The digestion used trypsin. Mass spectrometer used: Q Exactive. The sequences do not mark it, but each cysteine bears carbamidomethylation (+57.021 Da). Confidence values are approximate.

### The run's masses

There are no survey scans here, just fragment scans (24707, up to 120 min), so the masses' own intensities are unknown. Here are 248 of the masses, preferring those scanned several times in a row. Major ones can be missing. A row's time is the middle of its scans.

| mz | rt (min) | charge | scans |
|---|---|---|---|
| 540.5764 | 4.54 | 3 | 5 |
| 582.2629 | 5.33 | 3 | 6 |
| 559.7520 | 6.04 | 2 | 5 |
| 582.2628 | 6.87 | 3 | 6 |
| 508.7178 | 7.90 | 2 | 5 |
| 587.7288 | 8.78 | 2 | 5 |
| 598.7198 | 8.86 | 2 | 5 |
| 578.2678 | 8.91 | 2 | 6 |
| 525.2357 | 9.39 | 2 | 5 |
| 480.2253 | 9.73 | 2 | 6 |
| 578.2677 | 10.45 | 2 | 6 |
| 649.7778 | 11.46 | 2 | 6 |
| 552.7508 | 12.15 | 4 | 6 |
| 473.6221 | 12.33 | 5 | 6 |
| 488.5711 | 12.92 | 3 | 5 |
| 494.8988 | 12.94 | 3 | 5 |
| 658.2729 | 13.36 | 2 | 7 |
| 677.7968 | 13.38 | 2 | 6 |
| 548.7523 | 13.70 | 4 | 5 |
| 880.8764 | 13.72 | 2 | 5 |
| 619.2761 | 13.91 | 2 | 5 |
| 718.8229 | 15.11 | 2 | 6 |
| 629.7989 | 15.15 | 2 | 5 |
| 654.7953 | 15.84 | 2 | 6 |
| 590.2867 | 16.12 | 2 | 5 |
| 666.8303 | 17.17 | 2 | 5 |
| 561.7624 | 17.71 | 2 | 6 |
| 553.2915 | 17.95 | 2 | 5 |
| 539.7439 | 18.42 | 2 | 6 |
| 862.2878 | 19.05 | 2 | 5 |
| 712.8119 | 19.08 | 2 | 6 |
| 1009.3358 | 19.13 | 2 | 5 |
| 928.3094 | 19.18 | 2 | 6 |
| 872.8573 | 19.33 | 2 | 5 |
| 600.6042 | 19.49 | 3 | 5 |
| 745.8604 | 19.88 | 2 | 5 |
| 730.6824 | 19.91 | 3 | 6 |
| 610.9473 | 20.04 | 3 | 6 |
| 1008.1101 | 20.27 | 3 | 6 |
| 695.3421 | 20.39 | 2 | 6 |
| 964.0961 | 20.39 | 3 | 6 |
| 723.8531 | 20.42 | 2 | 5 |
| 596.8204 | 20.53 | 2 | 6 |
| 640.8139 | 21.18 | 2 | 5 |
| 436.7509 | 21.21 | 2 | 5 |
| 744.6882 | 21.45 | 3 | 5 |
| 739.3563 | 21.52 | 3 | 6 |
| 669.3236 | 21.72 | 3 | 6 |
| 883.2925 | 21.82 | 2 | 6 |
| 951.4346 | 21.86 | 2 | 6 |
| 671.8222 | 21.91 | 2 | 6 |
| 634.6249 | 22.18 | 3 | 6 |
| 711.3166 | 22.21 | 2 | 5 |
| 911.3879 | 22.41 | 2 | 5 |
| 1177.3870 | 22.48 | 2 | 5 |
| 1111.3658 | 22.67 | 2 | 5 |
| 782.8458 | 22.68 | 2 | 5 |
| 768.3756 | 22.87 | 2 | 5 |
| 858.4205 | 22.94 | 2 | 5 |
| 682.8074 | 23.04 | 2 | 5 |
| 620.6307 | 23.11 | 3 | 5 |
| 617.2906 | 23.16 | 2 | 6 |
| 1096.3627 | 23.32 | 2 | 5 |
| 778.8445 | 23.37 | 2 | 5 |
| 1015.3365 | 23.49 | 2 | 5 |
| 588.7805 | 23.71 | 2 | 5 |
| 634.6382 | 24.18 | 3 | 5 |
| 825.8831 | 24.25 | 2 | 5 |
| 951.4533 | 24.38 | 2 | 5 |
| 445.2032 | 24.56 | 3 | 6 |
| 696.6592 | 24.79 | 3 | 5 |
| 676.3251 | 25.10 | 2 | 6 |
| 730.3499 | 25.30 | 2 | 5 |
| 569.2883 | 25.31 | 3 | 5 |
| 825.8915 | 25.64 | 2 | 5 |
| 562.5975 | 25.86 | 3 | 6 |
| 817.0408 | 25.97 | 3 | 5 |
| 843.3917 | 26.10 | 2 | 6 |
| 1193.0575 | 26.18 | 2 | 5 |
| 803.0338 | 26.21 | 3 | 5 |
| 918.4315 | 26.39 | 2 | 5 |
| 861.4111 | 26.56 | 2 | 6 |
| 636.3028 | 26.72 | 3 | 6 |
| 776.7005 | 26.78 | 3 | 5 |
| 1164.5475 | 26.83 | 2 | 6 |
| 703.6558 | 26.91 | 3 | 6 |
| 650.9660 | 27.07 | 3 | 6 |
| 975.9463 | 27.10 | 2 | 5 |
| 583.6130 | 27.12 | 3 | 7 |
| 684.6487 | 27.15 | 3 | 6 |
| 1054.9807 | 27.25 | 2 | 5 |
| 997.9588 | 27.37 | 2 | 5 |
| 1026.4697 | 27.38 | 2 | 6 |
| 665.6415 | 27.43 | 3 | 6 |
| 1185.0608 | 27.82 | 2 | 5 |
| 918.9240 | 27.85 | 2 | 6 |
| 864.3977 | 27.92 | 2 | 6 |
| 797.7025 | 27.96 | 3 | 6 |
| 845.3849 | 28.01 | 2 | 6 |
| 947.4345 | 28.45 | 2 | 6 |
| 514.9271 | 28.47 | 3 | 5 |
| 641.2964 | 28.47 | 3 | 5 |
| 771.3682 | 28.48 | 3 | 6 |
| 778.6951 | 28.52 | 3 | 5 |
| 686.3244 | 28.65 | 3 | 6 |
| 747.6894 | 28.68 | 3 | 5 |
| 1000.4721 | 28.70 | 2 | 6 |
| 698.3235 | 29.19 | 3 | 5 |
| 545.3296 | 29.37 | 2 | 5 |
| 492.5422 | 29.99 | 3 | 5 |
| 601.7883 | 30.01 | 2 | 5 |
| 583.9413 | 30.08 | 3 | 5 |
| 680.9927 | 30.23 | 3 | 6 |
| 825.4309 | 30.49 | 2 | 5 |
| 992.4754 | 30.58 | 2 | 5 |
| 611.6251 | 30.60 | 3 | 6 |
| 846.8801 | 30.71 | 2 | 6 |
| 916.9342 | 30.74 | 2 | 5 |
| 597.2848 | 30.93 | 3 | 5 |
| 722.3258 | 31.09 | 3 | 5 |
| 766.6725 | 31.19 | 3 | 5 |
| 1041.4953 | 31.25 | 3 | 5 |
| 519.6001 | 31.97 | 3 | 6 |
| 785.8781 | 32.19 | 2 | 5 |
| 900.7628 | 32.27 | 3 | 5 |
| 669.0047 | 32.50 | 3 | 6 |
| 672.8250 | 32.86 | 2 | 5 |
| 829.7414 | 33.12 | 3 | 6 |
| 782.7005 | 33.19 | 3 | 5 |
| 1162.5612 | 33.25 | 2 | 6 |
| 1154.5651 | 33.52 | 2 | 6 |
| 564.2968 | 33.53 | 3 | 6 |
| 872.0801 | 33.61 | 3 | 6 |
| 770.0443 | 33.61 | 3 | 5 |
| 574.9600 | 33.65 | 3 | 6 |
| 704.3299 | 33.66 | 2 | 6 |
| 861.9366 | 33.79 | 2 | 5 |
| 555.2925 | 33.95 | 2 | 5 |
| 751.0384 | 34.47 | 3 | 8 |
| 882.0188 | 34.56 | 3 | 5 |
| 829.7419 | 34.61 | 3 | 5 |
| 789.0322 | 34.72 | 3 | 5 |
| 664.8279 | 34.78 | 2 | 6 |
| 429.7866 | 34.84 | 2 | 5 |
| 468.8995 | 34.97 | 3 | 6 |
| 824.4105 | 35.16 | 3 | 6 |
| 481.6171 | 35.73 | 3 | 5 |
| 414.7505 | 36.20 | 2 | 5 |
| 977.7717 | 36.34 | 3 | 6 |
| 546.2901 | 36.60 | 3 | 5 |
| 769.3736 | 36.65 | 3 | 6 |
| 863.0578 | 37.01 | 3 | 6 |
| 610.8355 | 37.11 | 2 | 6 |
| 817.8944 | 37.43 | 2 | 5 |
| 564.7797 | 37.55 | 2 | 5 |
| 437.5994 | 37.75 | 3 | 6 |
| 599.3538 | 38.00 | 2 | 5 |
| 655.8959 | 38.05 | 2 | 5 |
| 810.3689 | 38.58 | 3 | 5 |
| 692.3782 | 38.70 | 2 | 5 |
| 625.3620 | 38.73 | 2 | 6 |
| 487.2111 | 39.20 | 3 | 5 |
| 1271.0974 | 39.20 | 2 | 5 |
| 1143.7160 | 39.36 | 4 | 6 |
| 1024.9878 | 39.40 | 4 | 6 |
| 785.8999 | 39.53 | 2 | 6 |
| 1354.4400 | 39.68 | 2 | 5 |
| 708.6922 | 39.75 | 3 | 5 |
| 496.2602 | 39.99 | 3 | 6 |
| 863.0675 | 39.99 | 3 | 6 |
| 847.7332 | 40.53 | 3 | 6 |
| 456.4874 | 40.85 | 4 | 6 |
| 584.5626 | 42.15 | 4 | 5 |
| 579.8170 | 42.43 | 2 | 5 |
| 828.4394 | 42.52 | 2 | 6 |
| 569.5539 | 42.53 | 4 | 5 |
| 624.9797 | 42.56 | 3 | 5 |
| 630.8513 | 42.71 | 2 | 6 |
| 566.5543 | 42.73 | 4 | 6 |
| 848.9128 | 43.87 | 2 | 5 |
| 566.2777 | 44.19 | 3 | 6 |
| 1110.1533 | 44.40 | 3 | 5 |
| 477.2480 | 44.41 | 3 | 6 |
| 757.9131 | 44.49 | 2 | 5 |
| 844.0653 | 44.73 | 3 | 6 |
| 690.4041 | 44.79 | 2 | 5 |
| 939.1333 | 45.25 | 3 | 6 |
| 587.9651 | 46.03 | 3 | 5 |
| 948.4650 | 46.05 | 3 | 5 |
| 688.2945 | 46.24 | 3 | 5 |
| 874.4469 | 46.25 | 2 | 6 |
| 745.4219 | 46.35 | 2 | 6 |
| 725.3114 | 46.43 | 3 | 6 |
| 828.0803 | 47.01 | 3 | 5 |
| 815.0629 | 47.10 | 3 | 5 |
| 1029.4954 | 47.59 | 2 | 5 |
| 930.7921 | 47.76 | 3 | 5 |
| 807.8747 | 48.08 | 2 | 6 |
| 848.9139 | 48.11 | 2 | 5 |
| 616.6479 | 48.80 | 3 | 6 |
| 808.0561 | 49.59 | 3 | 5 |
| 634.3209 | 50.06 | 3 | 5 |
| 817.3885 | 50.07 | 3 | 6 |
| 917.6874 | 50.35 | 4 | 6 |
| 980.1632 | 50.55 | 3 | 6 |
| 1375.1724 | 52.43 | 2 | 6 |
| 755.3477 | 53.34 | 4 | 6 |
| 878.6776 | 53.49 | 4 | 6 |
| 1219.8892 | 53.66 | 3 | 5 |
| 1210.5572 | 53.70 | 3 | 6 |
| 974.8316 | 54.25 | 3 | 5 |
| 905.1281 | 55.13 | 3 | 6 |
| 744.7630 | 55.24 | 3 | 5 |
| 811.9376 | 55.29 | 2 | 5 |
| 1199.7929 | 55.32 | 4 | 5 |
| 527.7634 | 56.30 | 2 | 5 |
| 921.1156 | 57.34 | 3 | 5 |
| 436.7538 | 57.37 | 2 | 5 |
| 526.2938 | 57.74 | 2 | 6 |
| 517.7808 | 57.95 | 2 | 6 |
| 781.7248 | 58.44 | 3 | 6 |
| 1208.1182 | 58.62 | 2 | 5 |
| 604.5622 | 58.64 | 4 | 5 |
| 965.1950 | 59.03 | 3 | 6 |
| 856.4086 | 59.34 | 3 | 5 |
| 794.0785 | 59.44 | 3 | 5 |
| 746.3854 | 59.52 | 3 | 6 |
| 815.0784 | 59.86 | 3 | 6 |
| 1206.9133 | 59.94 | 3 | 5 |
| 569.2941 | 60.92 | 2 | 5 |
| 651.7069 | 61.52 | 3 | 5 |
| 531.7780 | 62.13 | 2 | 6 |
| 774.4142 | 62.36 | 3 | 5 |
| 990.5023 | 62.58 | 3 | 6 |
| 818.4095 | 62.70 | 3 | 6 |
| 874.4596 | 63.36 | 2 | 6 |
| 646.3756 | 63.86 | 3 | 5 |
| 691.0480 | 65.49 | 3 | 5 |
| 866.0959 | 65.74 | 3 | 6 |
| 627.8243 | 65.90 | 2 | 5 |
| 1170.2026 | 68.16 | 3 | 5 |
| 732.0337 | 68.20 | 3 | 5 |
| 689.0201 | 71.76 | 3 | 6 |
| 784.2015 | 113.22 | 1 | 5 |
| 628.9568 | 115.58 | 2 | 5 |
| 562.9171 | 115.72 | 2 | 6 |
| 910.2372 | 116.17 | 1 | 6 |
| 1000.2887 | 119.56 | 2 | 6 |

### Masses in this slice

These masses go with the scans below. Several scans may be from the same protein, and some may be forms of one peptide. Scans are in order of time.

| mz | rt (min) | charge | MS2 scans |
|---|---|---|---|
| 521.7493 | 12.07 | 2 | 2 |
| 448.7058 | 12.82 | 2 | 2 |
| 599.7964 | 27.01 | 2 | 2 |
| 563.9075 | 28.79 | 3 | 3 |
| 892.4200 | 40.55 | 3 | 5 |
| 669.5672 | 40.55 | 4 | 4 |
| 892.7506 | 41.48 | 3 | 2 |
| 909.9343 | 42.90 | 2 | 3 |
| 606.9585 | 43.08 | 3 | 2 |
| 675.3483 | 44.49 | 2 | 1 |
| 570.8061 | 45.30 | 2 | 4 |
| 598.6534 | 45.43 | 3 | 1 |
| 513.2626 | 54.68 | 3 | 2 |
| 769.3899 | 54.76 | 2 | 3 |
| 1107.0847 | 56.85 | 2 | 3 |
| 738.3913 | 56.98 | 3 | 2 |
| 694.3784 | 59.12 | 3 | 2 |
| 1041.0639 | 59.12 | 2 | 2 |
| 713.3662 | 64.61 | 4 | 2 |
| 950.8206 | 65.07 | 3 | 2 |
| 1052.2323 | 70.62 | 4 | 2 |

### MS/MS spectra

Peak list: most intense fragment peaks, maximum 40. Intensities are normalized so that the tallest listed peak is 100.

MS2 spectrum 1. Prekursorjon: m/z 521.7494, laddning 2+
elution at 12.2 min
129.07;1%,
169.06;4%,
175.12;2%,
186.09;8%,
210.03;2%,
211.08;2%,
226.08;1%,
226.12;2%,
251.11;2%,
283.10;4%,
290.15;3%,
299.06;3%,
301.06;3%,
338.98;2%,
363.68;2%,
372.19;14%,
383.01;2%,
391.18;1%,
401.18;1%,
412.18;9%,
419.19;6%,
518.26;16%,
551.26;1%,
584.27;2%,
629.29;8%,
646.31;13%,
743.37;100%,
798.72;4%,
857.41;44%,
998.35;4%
Putative IDs:
  GQNPQVEDR - 99%
Explained peaks: 169.06 = b2-17, 175.12 = y1, 186.09 = b2, 226.12 = internal PQ, 283.10 = b3-17, 290.15 = y2, 363.68 = y6-17^2, 372.19 = y6^2, 401.18 = y3-18, 419.19 = y3, 518.26 = y4, 629.29 = y5-17, 646.31 = y5, 743.37 = y6, 857.41 = y7

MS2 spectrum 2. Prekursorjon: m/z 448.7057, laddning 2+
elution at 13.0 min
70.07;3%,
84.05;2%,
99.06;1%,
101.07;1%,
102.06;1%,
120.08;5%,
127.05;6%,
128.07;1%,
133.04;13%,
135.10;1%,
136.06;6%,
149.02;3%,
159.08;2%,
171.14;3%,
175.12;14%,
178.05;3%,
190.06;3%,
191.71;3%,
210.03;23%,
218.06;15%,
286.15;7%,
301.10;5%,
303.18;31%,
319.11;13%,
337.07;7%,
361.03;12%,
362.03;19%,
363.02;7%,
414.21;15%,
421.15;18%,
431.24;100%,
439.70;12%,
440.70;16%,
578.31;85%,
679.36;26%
Putative IDs:
  CGTFQQR - 99%
Explained peaks: 84.05 = imm(Q-17), 101.07 = imm(Q), 120.08 = imm(F), 133.04 = a1, 159.08 = internal GT, 175.12 = y1, 190.06 = a2, 218.06 = b2, 286.15 = y2-17, 301.10 = b3-18, 303.18 = y2, 319.11 = b3, 414.21 = y3-17, 431.24 = y3, 439.70 = precursor-18^2, 578.31 = y4, 679.36 = y5

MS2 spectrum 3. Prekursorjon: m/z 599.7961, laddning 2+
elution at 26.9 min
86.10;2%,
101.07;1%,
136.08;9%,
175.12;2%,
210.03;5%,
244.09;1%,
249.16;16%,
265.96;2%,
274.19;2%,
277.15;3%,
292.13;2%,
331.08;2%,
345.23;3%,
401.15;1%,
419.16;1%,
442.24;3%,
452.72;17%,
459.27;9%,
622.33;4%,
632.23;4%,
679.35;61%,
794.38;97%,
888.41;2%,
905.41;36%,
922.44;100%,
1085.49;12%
Putative IDs:
  LYQDGYNAVR - 99%
Explained peaks: 86.10 = imm(L/I), 101.07 = imm(Q), 136.08 = imm(Y), 175.12 = y1, 244.09 = internal QD, 249.16 = a2, 274.19 = y2, 277.15 = b2, 292.13 = internal YQ, 345.23 = y3, 442.24 = y4-17, 452.72 = y8-18^2, 459.27 = y4, 622.33 = y5, 679.35 = y6, 794.38 = y7, 905.41 = y8-17, 922.44 = y8, 1085.49 = y9

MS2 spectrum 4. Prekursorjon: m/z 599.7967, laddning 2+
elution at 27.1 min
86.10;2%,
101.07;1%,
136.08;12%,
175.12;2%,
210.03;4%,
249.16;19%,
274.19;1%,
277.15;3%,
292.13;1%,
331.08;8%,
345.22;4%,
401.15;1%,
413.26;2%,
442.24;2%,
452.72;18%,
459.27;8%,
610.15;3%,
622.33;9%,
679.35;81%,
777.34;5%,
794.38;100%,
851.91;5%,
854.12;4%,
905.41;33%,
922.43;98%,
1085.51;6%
Same precursor as scan 3 and at about the same time. Recurring here: that scan's y2, y3, y4, y5, y6, y7, y8 and y9.
Putative IDs:
  LYQDGYNAVR - 99%
Explained peaks: 86.10 = imm(L/I), 101.07 = imm(Q), 136.08 = imm(Y), 175.12 = y1, 249.16 = a2, 274.19 = y2, 277.15 = b2, 292.13 = internal YQ, 345.22 = y3, 442.24 = y4-17, 452.72 = y8-18^2, 459.27 = y4, 622.33 = y5, 679.35 = y6, 777.34 = y7-17, 794.38 = y7, 905.41 = y8-17, 922.43 = y8, 1085.51 = y9

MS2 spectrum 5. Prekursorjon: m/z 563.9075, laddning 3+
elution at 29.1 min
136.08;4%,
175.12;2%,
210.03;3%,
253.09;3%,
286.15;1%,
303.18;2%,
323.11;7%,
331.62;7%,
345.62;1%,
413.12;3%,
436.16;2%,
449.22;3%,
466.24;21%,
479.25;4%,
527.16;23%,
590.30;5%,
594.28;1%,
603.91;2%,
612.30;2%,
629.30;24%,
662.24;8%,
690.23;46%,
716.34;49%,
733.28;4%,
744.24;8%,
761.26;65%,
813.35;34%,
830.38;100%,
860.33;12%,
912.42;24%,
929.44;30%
Putative IDs:
  DHCNYAVNSYYQR - 99%
Explained peaks: 136.08 = imm(Y), 175.12 = y1, 253.09 = b2, 286.15 = y2-17, 303.18 = y2, 345.62 = b5^2, 413.12 = b3, 449.22 = y3-17, 466.24 = y3, 527.16 = b4, 629.30 = y4, 662.24 = a5, 690.23 = b5, 716.34 = y5, 744.24 = b6-17, 761.26 = b6, 813.35 = y6-17, 830.38 = y6, 860.33 = b7, 912.42 = y7-17, 929.44 = y7

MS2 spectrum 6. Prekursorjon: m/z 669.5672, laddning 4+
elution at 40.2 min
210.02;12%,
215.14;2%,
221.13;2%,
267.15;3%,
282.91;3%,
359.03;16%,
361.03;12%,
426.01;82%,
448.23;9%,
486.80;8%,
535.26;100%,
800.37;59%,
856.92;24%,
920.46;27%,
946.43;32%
Putative IDs:
  TPPTGFSTSSIGQNHDQTNGLSLCR - 60%
  something unlisted - 40%
Explained peaks: 448.23 = y3, 535.26 = y4, 800.37 = y14^2, 920.46 = y8

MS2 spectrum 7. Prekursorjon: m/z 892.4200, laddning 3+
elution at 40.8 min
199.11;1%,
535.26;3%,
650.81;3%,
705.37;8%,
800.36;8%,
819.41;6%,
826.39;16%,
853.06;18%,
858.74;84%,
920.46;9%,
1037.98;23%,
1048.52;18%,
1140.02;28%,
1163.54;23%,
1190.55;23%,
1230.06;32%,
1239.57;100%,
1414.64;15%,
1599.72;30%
Putative IDs:
  TPPTGFSTSSIGQNHDQTNGLSLCR - 99%
Explained peaks: 199.11 = b2, 535.26 = y4, 650.81 = y11^2, 705.37 = y6, 800.36 = y14^2, 819.41 = y7, 826.39 = y23^3, 858.74 = y24^3, 920.46 = y8, 1037.98 = y19^2, 1048.52 = y9, 1140.02 = y21^2, 1163.54 = y10, 1190.55 = y22^2, 1230.06 = y23-18^2, 1414.64 = y12, 1599.72 = y14

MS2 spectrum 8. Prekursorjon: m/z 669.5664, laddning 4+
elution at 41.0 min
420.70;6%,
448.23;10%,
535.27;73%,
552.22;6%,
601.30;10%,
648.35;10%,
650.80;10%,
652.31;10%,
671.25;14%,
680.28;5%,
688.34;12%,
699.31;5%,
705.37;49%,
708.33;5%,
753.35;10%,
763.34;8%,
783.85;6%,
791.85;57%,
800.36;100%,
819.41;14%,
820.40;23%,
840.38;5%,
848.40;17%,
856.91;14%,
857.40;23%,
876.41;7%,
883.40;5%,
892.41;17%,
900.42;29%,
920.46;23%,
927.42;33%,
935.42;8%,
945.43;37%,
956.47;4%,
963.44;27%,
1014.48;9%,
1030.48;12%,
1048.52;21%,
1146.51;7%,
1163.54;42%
The same neutral mass as scan 7, at another charge and at about the same time. Shared peaks include scan 7's y4, y6, y7, y8, y9, y10, y11^2 and y14^2.
Putative IDs:
  TPPTGFSTSSIGQNHDQTNGLSLCR - 98%
Explained peaks: 448.23 = y3, 535.27 = y4, 601.30 = b6, 648.35 = y5, 650.80 = y11^2, 688.34 = b7, 699.31 = y12-17^2, 705.37 = y6, 763.34 = y13-17^2, 791.85 = y14-17^2, 800.36 = y14^2, 819.41 = y7, 848.40 = y15-17^2, 856.91 = y15^2, 876.41 = b9, 892.41 = precursor^3, 900.42 = y16^2, 920.46 = y8, 935.42 = y17-17^2, 945.43 = b10-18, 963.44 = b10, 1048.52 = y9, 1146.51 = y10-17, 1163.54 = y10

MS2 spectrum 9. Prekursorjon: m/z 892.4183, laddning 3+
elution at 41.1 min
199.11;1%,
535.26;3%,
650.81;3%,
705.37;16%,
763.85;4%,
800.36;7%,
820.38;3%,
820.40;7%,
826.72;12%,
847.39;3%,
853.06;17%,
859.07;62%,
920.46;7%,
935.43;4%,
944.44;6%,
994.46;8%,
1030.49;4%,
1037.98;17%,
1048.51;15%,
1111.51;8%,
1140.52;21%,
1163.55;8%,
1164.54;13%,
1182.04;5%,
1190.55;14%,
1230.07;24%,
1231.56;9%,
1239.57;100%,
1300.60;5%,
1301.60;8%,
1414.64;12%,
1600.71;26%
The same neutral mass as scan 8, at another charge and at about the same time. Recurring here: that scan's y4, y6, y8, y9, y10, y11^2 and y14^2.
Putative IDs:
  TPPTGFSTSSIGQNHDQTNGLSLCR - 99%
Explained peaks: 199.11 = b2, 535.26 = y4, 650.81 = y11^2, 705.37 = y6, 800.36 = y14^2, 920.46 = y8, 935.43 = y17-17^2, 994.46 = y18^2, 1037.98 = y19^2, 1048.51 = y9, 1111.51 = y20^2, 1163.55 = y10, 1182.04 = y22-17^2, 1190.55 = y22^2, 1230.07 = y23-18^2, 1300.60 = y11, 1414.64 = y12

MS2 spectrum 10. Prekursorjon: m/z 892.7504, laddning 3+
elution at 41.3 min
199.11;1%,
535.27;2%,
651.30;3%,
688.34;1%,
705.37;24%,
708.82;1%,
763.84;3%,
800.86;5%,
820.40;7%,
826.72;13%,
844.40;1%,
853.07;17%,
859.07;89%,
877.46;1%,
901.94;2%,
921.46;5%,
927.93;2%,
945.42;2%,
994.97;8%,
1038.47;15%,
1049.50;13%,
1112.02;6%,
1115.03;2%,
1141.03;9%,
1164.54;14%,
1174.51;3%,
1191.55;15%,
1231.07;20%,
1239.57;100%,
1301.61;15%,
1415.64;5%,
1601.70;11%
Against scan 7, this peptide measures about 0.99 Da heavier. Recurring here: scan 7's b2, y4 and y6. Moved by the same mass, divided by the ion's charge: scan 7's y7 to 820.40, y8 to 921.46, y9 to 1049.50, y10 to 1164.54, y11^2 to 651.30.
Putative IDs:
  TPPTGFSTSSIGQNHDQTN(deam)GLSLCR - 99%
Explained peaks: 199.11 = b2, 535.27 = y4, 651.30 = y11^2, 688.34 = b7, 705.37 = y6, 763.84 = y13-17^2, 800.86 = y14^2, 820.40 = y7, 826.72 = y23^3, 921.46 = y8, 945.42 = b10-18, 994.97 = y18^2, 1038.47 = y19^2, 1049.50 = y9, 1112.02 = y20^2, 1115.03 = b22^2, 1164.54 = y10, 1231.07 = y23-17^2, 1239.57 = y23^2, 1301.61 = y11, 1415.64 = y12

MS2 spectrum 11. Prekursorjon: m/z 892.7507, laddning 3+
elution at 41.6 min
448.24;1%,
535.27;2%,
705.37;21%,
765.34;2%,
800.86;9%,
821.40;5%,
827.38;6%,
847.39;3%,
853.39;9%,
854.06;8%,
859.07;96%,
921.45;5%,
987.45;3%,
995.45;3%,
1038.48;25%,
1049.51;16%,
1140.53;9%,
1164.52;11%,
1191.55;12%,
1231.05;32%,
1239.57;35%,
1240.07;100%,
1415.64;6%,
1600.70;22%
The same precursor as scan 10 and at about the same time. The peaks in common include scan 10's y6, y8, y9, y10, y12, y14^2, y19^2 and y23^2.
Putative IDs:
  TPPTGFSTSSIGQNHDQTN(deam)GLSLCR - 90%
Explained peaks: 448.24 = y3, 535.27 = y4, 705.37 = y6, 800.86 = y14^2, 859.07 = y24^3, 921.45 = y8, 1038.48 = y19^2, 1049.51 = y9, 1140.53 = y21^2, 1164.52 = y10, 1231.05 = y23-17^2, 1239.57 = y23^2, 1240.07 = y23^2 13C, 1415.64 = y12

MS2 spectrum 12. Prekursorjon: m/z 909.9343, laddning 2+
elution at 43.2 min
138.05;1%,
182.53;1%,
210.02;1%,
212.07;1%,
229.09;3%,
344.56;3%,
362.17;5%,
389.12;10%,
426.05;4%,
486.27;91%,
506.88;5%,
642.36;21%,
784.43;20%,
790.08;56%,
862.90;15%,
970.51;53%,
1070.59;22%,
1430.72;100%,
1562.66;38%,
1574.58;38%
Putative IDs:
  NNCPYTVWAAGVPAGGGK - 90%
Explained peaks: 212.07 = b2-17, 229.09 = b2, 362.17 = internal PYT, 389.12 = b3, 486.27 = y6, 642.36 = y8, 784.43 = y10, 970.51 = y11

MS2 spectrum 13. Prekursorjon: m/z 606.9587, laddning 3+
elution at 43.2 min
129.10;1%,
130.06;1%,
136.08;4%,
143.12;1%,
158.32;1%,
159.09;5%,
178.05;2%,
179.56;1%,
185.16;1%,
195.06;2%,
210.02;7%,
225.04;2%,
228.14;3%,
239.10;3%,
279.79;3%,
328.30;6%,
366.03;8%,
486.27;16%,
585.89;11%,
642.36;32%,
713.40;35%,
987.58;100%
Putative IDs:
  NNCPYTVWAAGVPAGGGK - 60%
  something unlisted - 40%
Explained peaks: 129.10 = y1-18, 136.08 = imm(Y), 159.09 = imm(W), 228.14 = internal AGV, 486.27 = y6, 642.36 = y8, 713.40 = y9

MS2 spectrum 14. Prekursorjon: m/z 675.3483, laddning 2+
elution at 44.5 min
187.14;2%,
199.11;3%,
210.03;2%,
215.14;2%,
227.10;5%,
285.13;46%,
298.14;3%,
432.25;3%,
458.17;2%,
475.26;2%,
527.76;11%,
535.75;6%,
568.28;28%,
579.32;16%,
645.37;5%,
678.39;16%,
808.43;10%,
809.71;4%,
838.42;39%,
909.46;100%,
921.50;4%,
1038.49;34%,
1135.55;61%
Putative IDs:
  LTPEACVFSAVR - 99%
Explained peaks: 187.14 = a2, 199.11 = internal TP, 215.14 = b2, 227.10 = internal PE, 298.14 = internal PEA, 432.25 = y4, 458.17 = internal PEAC, 568.28 = y10^2, 579.32 = y5, 678.39 = y6, 838.42 = y7, 909.46 = y8, 1038.49 = y9, 1135.55 = y10

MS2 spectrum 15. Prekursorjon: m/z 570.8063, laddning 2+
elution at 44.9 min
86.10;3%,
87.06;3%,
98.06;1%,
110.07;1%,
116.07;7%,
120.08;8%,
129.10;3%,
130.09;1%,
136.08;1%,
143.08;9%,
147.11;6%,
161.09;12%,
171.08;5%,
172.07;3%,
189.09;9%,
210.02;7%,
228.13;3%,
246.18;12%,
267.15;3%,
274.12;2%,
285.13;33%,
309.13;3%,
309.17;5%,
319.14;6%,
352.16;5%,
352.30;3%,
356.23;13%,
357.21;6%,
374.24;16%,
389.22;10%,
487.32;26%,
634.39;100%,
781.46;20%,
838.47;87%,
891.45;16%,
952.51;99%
Putative IDs:
  STNGFFLQVK - 99%
Explained peaks: 86.10 = imm(L/I), 87.06 = imm(N), 120.08 = imm(F), 129.10 = y1-18, 130.09 = y1-17, 147.11 = y1, 161.09 = a2, 171.08 = b2-18, 172.07 = internal NG, 189.09 = b2, 228.13 = internal QV, 246.18 = y2, 319.14 = internal NGF, 352.16 = internal GFF, 356.23 = y3-18, 357.21 = y3-17, 374.24 = y3, 389.22 = internal FLQ, 487.32 = y4, 634.39 = y5, 781.46 = y6, 838.47 = y7, 952.51 = y8

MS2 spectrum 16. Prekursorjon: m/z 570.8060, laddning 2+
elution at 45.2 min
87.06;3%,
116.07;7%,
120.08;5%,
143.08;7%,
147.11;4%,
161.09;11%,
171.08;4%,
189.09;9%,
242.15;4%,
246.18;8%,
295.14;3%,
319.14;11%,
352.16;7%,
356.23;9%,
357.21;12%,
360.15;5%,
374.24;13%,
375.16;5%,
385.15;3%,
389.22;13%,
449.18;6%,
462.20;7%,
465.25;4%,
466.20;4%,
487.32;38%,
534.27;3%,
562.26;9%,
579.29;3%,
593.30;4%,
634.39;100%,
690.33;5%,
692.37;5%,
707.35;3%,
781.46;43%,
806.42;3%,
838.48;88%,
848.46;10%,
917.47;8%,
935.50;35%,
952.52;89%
The same precursor as scan 15 and at about the same time. Recurring here: that scan's y1, y2, y3, y4, y5, y6, y7 and y8.
Putative IDs:
  STNGFFLQVK - 99%
Explained peaks: 87.06 = imm(N), 120.08 = imm(F), 147.11 = y1, 161.09 = a2, 171.08 = b2-18, 189.09 = b2, 242.15 = internal LQ, 246.18 = y2, 295.14 = internal FF, 319.14 = internal NGF, 352.16 = internal GFF, 356.23 = y3-18, 357.21 = y3-17, 360.15 = b4, 374.24 = y3, 389.22 = internal FLQ, 465.25 = internal GFFL, 466.20 = internal NGFF, 487.32 = y4, 634.39 = y5, 781.46 = y6, 838.48 = y7, 935.50 = y8-17, 952.52 = y8

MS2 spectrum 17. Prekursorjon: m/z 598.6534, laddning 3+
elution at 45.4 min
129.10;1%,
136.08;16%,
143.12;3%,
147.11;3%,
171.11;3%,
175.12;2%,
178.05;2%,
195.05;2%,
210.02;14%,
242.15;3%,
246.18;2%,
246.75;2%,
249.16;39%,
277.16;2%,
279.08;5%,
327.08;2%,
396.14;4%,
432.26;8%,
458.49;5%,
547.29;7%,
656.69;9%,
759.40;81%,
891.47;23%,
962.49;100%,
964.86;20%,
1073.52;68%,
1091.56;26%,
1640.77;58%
Putative IDs:
  YIGIASVQATDKDWVK - 90%
Explained peaks: 129.10 = y1-18, 136.08 = imm(Y), 143.12 = internal IG-28, 147.11 = y1, 171.11 = internal IG, 242.15 = internal GIA, 246.18 = y2, 249.16 = a2, 277.16 = b2, 432.26 = y3, 547.29 = y4, 759.40 = y14^2, 891.47 = y7, 962.49 = y8, 1073.52 = y9-17

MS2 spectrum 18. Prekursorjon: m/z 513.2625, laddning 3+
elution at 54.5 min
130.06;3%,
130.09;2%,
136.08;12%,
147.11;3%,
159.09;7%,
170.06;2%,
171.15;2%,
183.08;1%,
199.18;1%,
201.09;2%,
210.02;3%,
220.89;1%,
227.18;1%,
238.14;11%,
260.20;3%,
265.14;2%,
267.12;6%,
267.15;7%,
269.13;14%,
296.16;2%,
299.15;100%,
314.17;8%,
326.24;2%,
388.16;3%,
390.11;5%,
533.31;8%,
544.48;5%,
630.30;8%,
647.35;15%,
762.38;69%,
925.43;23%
Putative IDs:
  EAIIWYDNCLLK - 99%
Explained peaks: 130.09 = y1-17, 136.08 = imm(Y), 147.11 = y1, 159.09 = imm(W), 183.08 = b2-18, 199.18 = internal II-28, 201.09 = b2, 227.18 = internal II, 260.20 = y2, 296.16 = b3-18, 314.17 = b3, 388.16 = internal NCL, 390.11 = internal DNC, 533.31 = y4, 647.35 = y5, 762.38 = y6, 925.43 = y7

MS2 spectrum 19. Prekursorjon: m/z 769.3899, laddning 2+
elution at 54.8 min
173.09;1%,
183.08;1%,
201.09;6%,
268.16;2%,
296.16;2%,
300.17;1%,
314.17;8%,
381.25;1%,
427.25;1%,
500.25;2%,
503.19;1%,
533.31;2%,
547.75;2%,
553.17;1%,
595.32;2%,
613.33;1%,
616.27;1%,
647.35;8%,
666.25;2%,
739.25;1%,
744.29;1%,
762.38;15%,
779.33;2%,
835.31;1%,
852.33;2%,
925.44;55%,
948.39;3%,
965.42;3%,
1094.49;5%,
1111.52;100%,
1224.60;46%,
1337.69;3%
Same neutral mass as scan 18, in a different charge state and at about the same time. Recurring here: that scan's b2, b3, y4, y5, y6 and y7.
Putative IDs:
  EAIIWYDNCLLK - 99%
Explained peaks: 173.09 = a2, 183.08 = b2-18, 201.09 = b2, 296.16 = b3-18, 300.17 = internal IW, 314.17 = b3, 427.25 = b4, 503.19 = internal DNCL, 533.31 = y4, 547.75 = y8-17^2, 553.17 = internal YDNC, 595.32 = b5-18, 613.33 = b5, 647.35 = y5, 762.38 = y6, 925.44 = y7, 1094.49 = y8-17, 1111.52 = y8, 1224.60 = y9, 1337.69 = y10

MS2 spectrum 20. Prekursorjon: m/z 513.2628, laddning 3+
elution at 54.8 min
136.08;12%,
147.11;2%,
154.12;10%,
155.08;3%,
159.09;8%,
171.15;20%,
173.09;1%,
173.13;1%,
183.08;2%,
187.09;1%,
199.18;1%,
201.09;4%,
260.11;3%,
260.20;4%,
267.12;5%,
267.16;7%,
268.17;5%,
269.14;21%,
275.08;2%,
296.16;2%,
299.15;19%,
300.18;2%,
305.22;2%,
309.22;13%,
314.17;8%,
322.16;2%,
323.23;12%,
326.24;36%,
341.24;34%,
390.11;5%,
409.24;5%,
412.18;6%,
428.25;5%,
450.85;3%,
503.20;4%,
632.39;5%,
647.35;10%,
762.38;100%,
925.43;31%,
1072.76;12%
The same precursor as scan 18 and at about the same time. Shared peaks include that scan's b2, b3, y1, y2, y5, y6 and y7.
Putative IDs:
  EAIIWYDNCLLK - 99%
Explained peaks: 136.08 = imm(Y), 147.11 = y1, 159.09 = imm(W), 173.09 = a2, 183.08 = b2-18, 201.09 = b2, 260.20 = y2, 267.16 = y4^2, 275.08 = internal NC, 296.16 = b3-18, 314.17 = b3, 390.11 = internal DNC, 409.24 = b4-18, 647.35 = y5, 762.38 = y6, 925.43 = y7

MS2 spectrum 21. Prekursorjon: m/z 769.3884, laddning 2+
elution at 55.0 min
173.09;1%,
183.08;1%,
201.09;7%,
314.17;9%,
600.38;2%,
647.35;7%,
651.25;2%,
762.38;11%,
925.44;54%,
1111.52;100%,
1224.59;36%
The same precursor as scan 19 and at about the same time. The peaks in common include that scan's b2, b3, y5, y6, y7 and y8.
Putative IDs:
  EAIIWYDNCLLK - 99%
Explained peaks: 173.09 = a2, 183.08 = b2-18, 201.09 = b2, 314.17 = b3, 647.35 = y5, 762.38 = y6, 925.44 = y7, 1111.52 = y8

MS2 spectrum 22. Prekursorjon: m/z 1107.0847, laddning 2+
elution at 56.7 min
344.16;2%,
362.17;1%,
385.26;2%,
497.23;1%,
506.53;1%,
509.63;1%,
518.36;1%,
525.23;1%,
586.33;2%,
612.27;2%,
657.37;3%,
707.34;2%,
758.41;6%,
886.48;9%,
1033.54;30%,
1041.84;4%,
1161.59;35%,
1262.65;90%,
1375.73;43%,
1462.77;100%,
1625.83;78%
Putative IDs:
  ILPTYYSLTQFQTASNPLR - 99%
Explained peaks: 344.16 = internal PTY-18, 362.17 = internal PTY, 385.26 = y3, 525.23 = internal PTYY, 586.33 = y5, 612.27 = internal PTYYS, 657.37 = y6, 758.41 = y7, 886.48 = y8, 1033.54 = y9, 1161.59 = y10, 1262.65 = y11, 1375.73 = y12, 1462.77 = y13, 1625.83 = y14

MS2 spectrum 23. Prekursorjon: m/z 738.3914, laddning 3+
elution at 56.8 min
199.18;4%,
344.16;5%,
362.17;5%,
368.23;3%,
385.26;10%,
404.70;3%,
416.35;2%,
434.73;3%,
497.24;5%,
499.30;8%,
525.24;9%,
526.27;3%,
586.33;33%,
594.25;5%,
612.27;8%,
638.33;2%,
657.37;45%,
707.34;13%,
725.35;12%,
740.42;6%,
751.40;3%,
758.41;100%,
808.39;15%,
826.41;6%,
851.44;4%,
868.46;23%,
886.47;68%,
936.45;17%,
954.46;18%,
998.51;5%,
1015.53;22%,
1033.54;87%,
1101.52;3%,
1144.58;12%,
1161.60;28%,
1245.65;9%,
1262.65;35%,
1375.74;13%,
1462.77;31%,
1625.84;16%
Same neutral mass as scan 22, in a different charge state and at about the same time. The peaks in common include that scan's y7, y8, y9, y10, y11, y12, y13 and y14.
Putative IDs:
  ILPTYYSLTQFQTASNPLR - 99%
Explained peaks: 199.18 = a2, 344.16 = internal PTY-18, 362.17 = internal PTY, 368.23 = y3-17, 385.26 = y3, 434.73 = y8-18^2, 499.30 = y4, 586.33 = y5, 612.27 = internal PTYYS, 657.37 = y6, 725.35 = internal PTYYSL, 751.40 = b6, 758.41 = y7, 868.46 = y8-18, 886.47 = y8, 1015.53 = y9-18, 1033.54 = y9, 1161.60 = y10, 1262.65 = y11, 1375.74 = y12, 1462.77 = y13, 1625.84 = y14

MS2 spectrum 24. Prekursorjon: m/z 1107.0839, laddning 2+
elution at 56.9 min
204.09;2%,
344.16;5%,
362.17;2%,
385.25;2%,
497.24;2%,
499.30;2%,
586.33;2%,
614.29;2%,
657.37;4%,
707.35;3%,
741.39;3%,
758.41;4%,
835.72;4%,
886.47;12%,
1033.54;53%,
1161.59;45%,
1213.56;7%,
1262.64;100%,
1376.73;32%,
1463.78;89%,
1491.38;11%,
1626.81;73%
The same neutral mass as scan 23, in a different charge state and at about the same time. Recurring here: scan 23's y4, y5, y6, y7, y8, y9, y10 and y11.
Putative IDs:
  ILPTYYSLTQFQTASNPLR - 99%
Explained peaks: 344.16 = internal PTY-18, 362.17 = internal PTY, 385.25 = y3, 499.30 = y4, 586.33 = y5, 657.37 = y6, 741.39 = y7-17, 758.41 = y7, 886.47 = y8, 1033.54 = y9, 1161.59 = y10, 1262.64 = y11

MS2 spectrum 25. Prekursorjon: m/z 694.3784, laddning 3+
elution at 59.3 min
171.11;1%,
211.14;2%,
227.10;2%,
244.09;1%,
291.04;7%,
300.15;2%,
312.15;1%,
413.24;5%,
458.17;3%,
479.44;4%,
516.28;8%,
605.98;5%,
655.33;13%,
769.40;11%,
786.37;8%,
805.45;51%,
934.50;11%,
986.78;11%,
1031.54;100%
Putative IDs:
  AVELINEPLAPEVTLDMVK - 90%
Explained peaks: 171.11 = b2, 211.14 = internal PL, 227.10 = internal EP, 244.09 = internal NE, 300.15 = b3, 413.24 = b4, 516.28 = y9^2, 655.33 = internal PEVTLD, 769.40 = b7, 805.45 = y7, 934.50 = y8, 1031.54 = y9

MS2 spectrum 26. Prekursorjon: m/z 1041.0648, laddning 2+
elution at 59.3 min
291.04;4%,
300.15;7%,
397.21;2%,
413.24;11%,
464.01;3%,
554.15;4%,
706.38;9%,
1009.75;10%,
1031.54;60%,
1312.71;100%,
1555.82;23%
The same neutral mass as scan 25, at another charge and at about the same time. Shared peaks include scan 25's b3, b4 and y9.
Putative IDs:
  AVELINEPLAPEVTLDMVK - 90%
Explained peaks: 300.15 = b3, 397.21 = internal APEV, 413.24 = b4, 706.38 = y6, 1031.54 = y9, 1312.71 = y12, 1555.82 = y14

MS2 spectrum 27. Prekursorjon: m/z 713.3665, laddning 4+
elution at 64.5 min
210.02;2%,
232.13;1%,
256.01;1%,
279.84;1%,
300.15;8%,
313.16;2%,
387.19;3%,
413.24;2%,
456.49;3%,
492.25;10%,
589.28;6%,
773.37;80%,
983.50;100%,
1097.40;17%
Putative IDs:
  DAILLASQDINEWAVIDPLPSYGHGR - 60%
  something unlisted - 40%
Explained peaks: 300.15 = b3, 387.19 = y7^2, 413.24 = b4, 492.25 = y9^2, 589.28 = y5, 773.37 = y7, 983.50 = y9

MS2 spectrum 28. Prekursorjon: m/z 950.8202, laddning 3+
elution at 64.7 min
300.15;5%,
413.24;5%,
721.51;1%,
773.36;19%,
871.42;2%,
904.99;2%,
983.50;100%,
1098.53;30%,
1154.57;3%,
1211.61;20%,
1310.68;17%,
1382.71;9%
Putative IDs:
  DAILLASQDINEWAVIDPLPSYGHGR - 90%
Explained peaks: 300.15 = b3, 413.24 = b4, 773.36 = y7, 983.50 = y9, 1098.53 = y10, 1211.61 = y11, 1310.68 = y12

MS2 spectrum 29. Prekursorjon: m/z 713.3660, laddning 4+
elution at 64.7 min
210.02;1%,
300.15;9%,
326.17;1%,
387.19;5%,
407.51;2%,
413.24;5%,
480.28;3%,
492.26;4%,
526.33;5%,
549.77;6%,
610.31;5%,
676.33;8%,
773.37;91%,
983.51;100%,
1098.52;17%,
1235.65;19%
Same neutral mass as scan 28, at another charge and at about the same time. Recurring here: that scan's b3, b4, y7, y9 and y10.
Putative IDs:
  DAILLASQDINEWAVIDPLPSYGHGR - 90%
Explained peaks: 300.15 = b3, 326.17 = internal IDP, 387.19 = y7^2, 413.24 = b4, 492.26 = y9^2, 526.33 = b5, 549.77 = y10^2, 676.33 = y6, 773.37 = y7, 983.51 = y9, 1098.52 = y10

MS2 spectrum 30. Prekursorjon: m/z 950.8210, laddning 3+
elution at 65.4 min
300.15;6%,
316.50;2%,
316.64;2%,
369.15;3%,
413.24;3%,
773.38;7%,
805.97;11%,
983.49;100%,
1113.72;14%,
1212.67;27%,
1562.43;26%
Same precursor as scan 28. Shared peaks include that scan's b3, b4, y7 and y9.
Putative IDs:
  DAILLASQDINEWAVIDPLPSYGHGR - 60%
  something unlisted - 40%
Explained peaks: 300.15 = b3, 413.24 = b4, 773.38 = y7, 983.49 = y9

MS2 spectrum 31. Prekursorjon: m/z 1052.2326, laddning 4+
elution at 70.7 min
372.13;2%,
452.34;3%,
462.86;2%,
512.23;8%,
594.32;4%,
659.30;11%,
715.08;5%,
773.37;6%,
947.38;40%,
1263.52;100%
Putative IDs:
  IGTPPQPLLVALDNSNDFSWFPCGGCVGCSSNVFSYDK - 60%
  something unlisted - 40%
Explained peaks: 372.13 = internal PCGG, 512.23 = y4, 594.32 = b6, 659.30 = y5, 947.38 = y17^2, 1263.52 = y11

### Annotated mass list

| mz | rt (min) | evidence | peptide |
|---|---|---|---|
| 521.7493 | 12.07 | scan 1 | GQNPQVEDR |
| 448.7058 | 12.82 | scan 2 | CGTFQQR |
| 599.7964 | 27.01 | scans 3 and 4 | LYQDGYNAVR |
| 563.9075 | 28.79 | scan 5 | DHCNYAVNSYYQR |
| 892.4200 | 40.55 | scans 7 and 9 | TPPTGFSTSSIGQNHDQTNGLSLCR |
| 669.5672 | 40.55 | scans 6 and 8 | TPPTGFSTSSIGQNHDQTNGLSLCR |
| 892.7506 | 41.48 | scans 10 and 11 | TPPTGFSTSSIGQNHDQTN(deam)GLSLCR |
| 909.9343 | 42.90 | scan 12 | NNCPYTVWAAGVPAGGGK |
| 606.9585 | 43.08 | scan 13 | NNCPYTVWAAGVPAGGGK (uncertain) |
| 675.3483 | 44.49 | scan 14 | LTPEACVFSAVR |
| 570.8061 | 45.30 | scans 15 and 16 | STNGFFLQVK |
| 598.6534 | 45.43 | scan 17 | YIGIASVQATDKDWVK |
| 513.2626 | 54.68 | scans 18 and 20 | EAIIWYDNCLLK |
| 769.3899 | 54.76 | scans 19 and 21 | EAIIWYDNCLLK |
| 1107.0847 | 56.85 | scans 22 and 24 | ILPTYYSLTQFQTASNPLR |
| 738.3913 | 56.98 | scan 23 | ILPTYYSLTQFQTASNPLR |
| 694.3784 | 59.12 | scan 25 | AVELINEPLAPEVTLDMVK |
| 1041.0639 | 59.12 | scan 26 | AVELINEPLAPEVTLDMVK |
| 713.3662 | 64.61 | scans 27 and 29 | DAILLASQDINEWAVIDPLPSYGHGR |
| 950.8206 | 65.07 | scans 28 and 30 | DAILLASQDINEWAVIDPLPSYGHGR |
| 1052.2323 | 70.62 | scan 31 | IGTPPQPLLVALDNSNDFSWFPCGGCVGCSSNVFSYDK (uncertain) |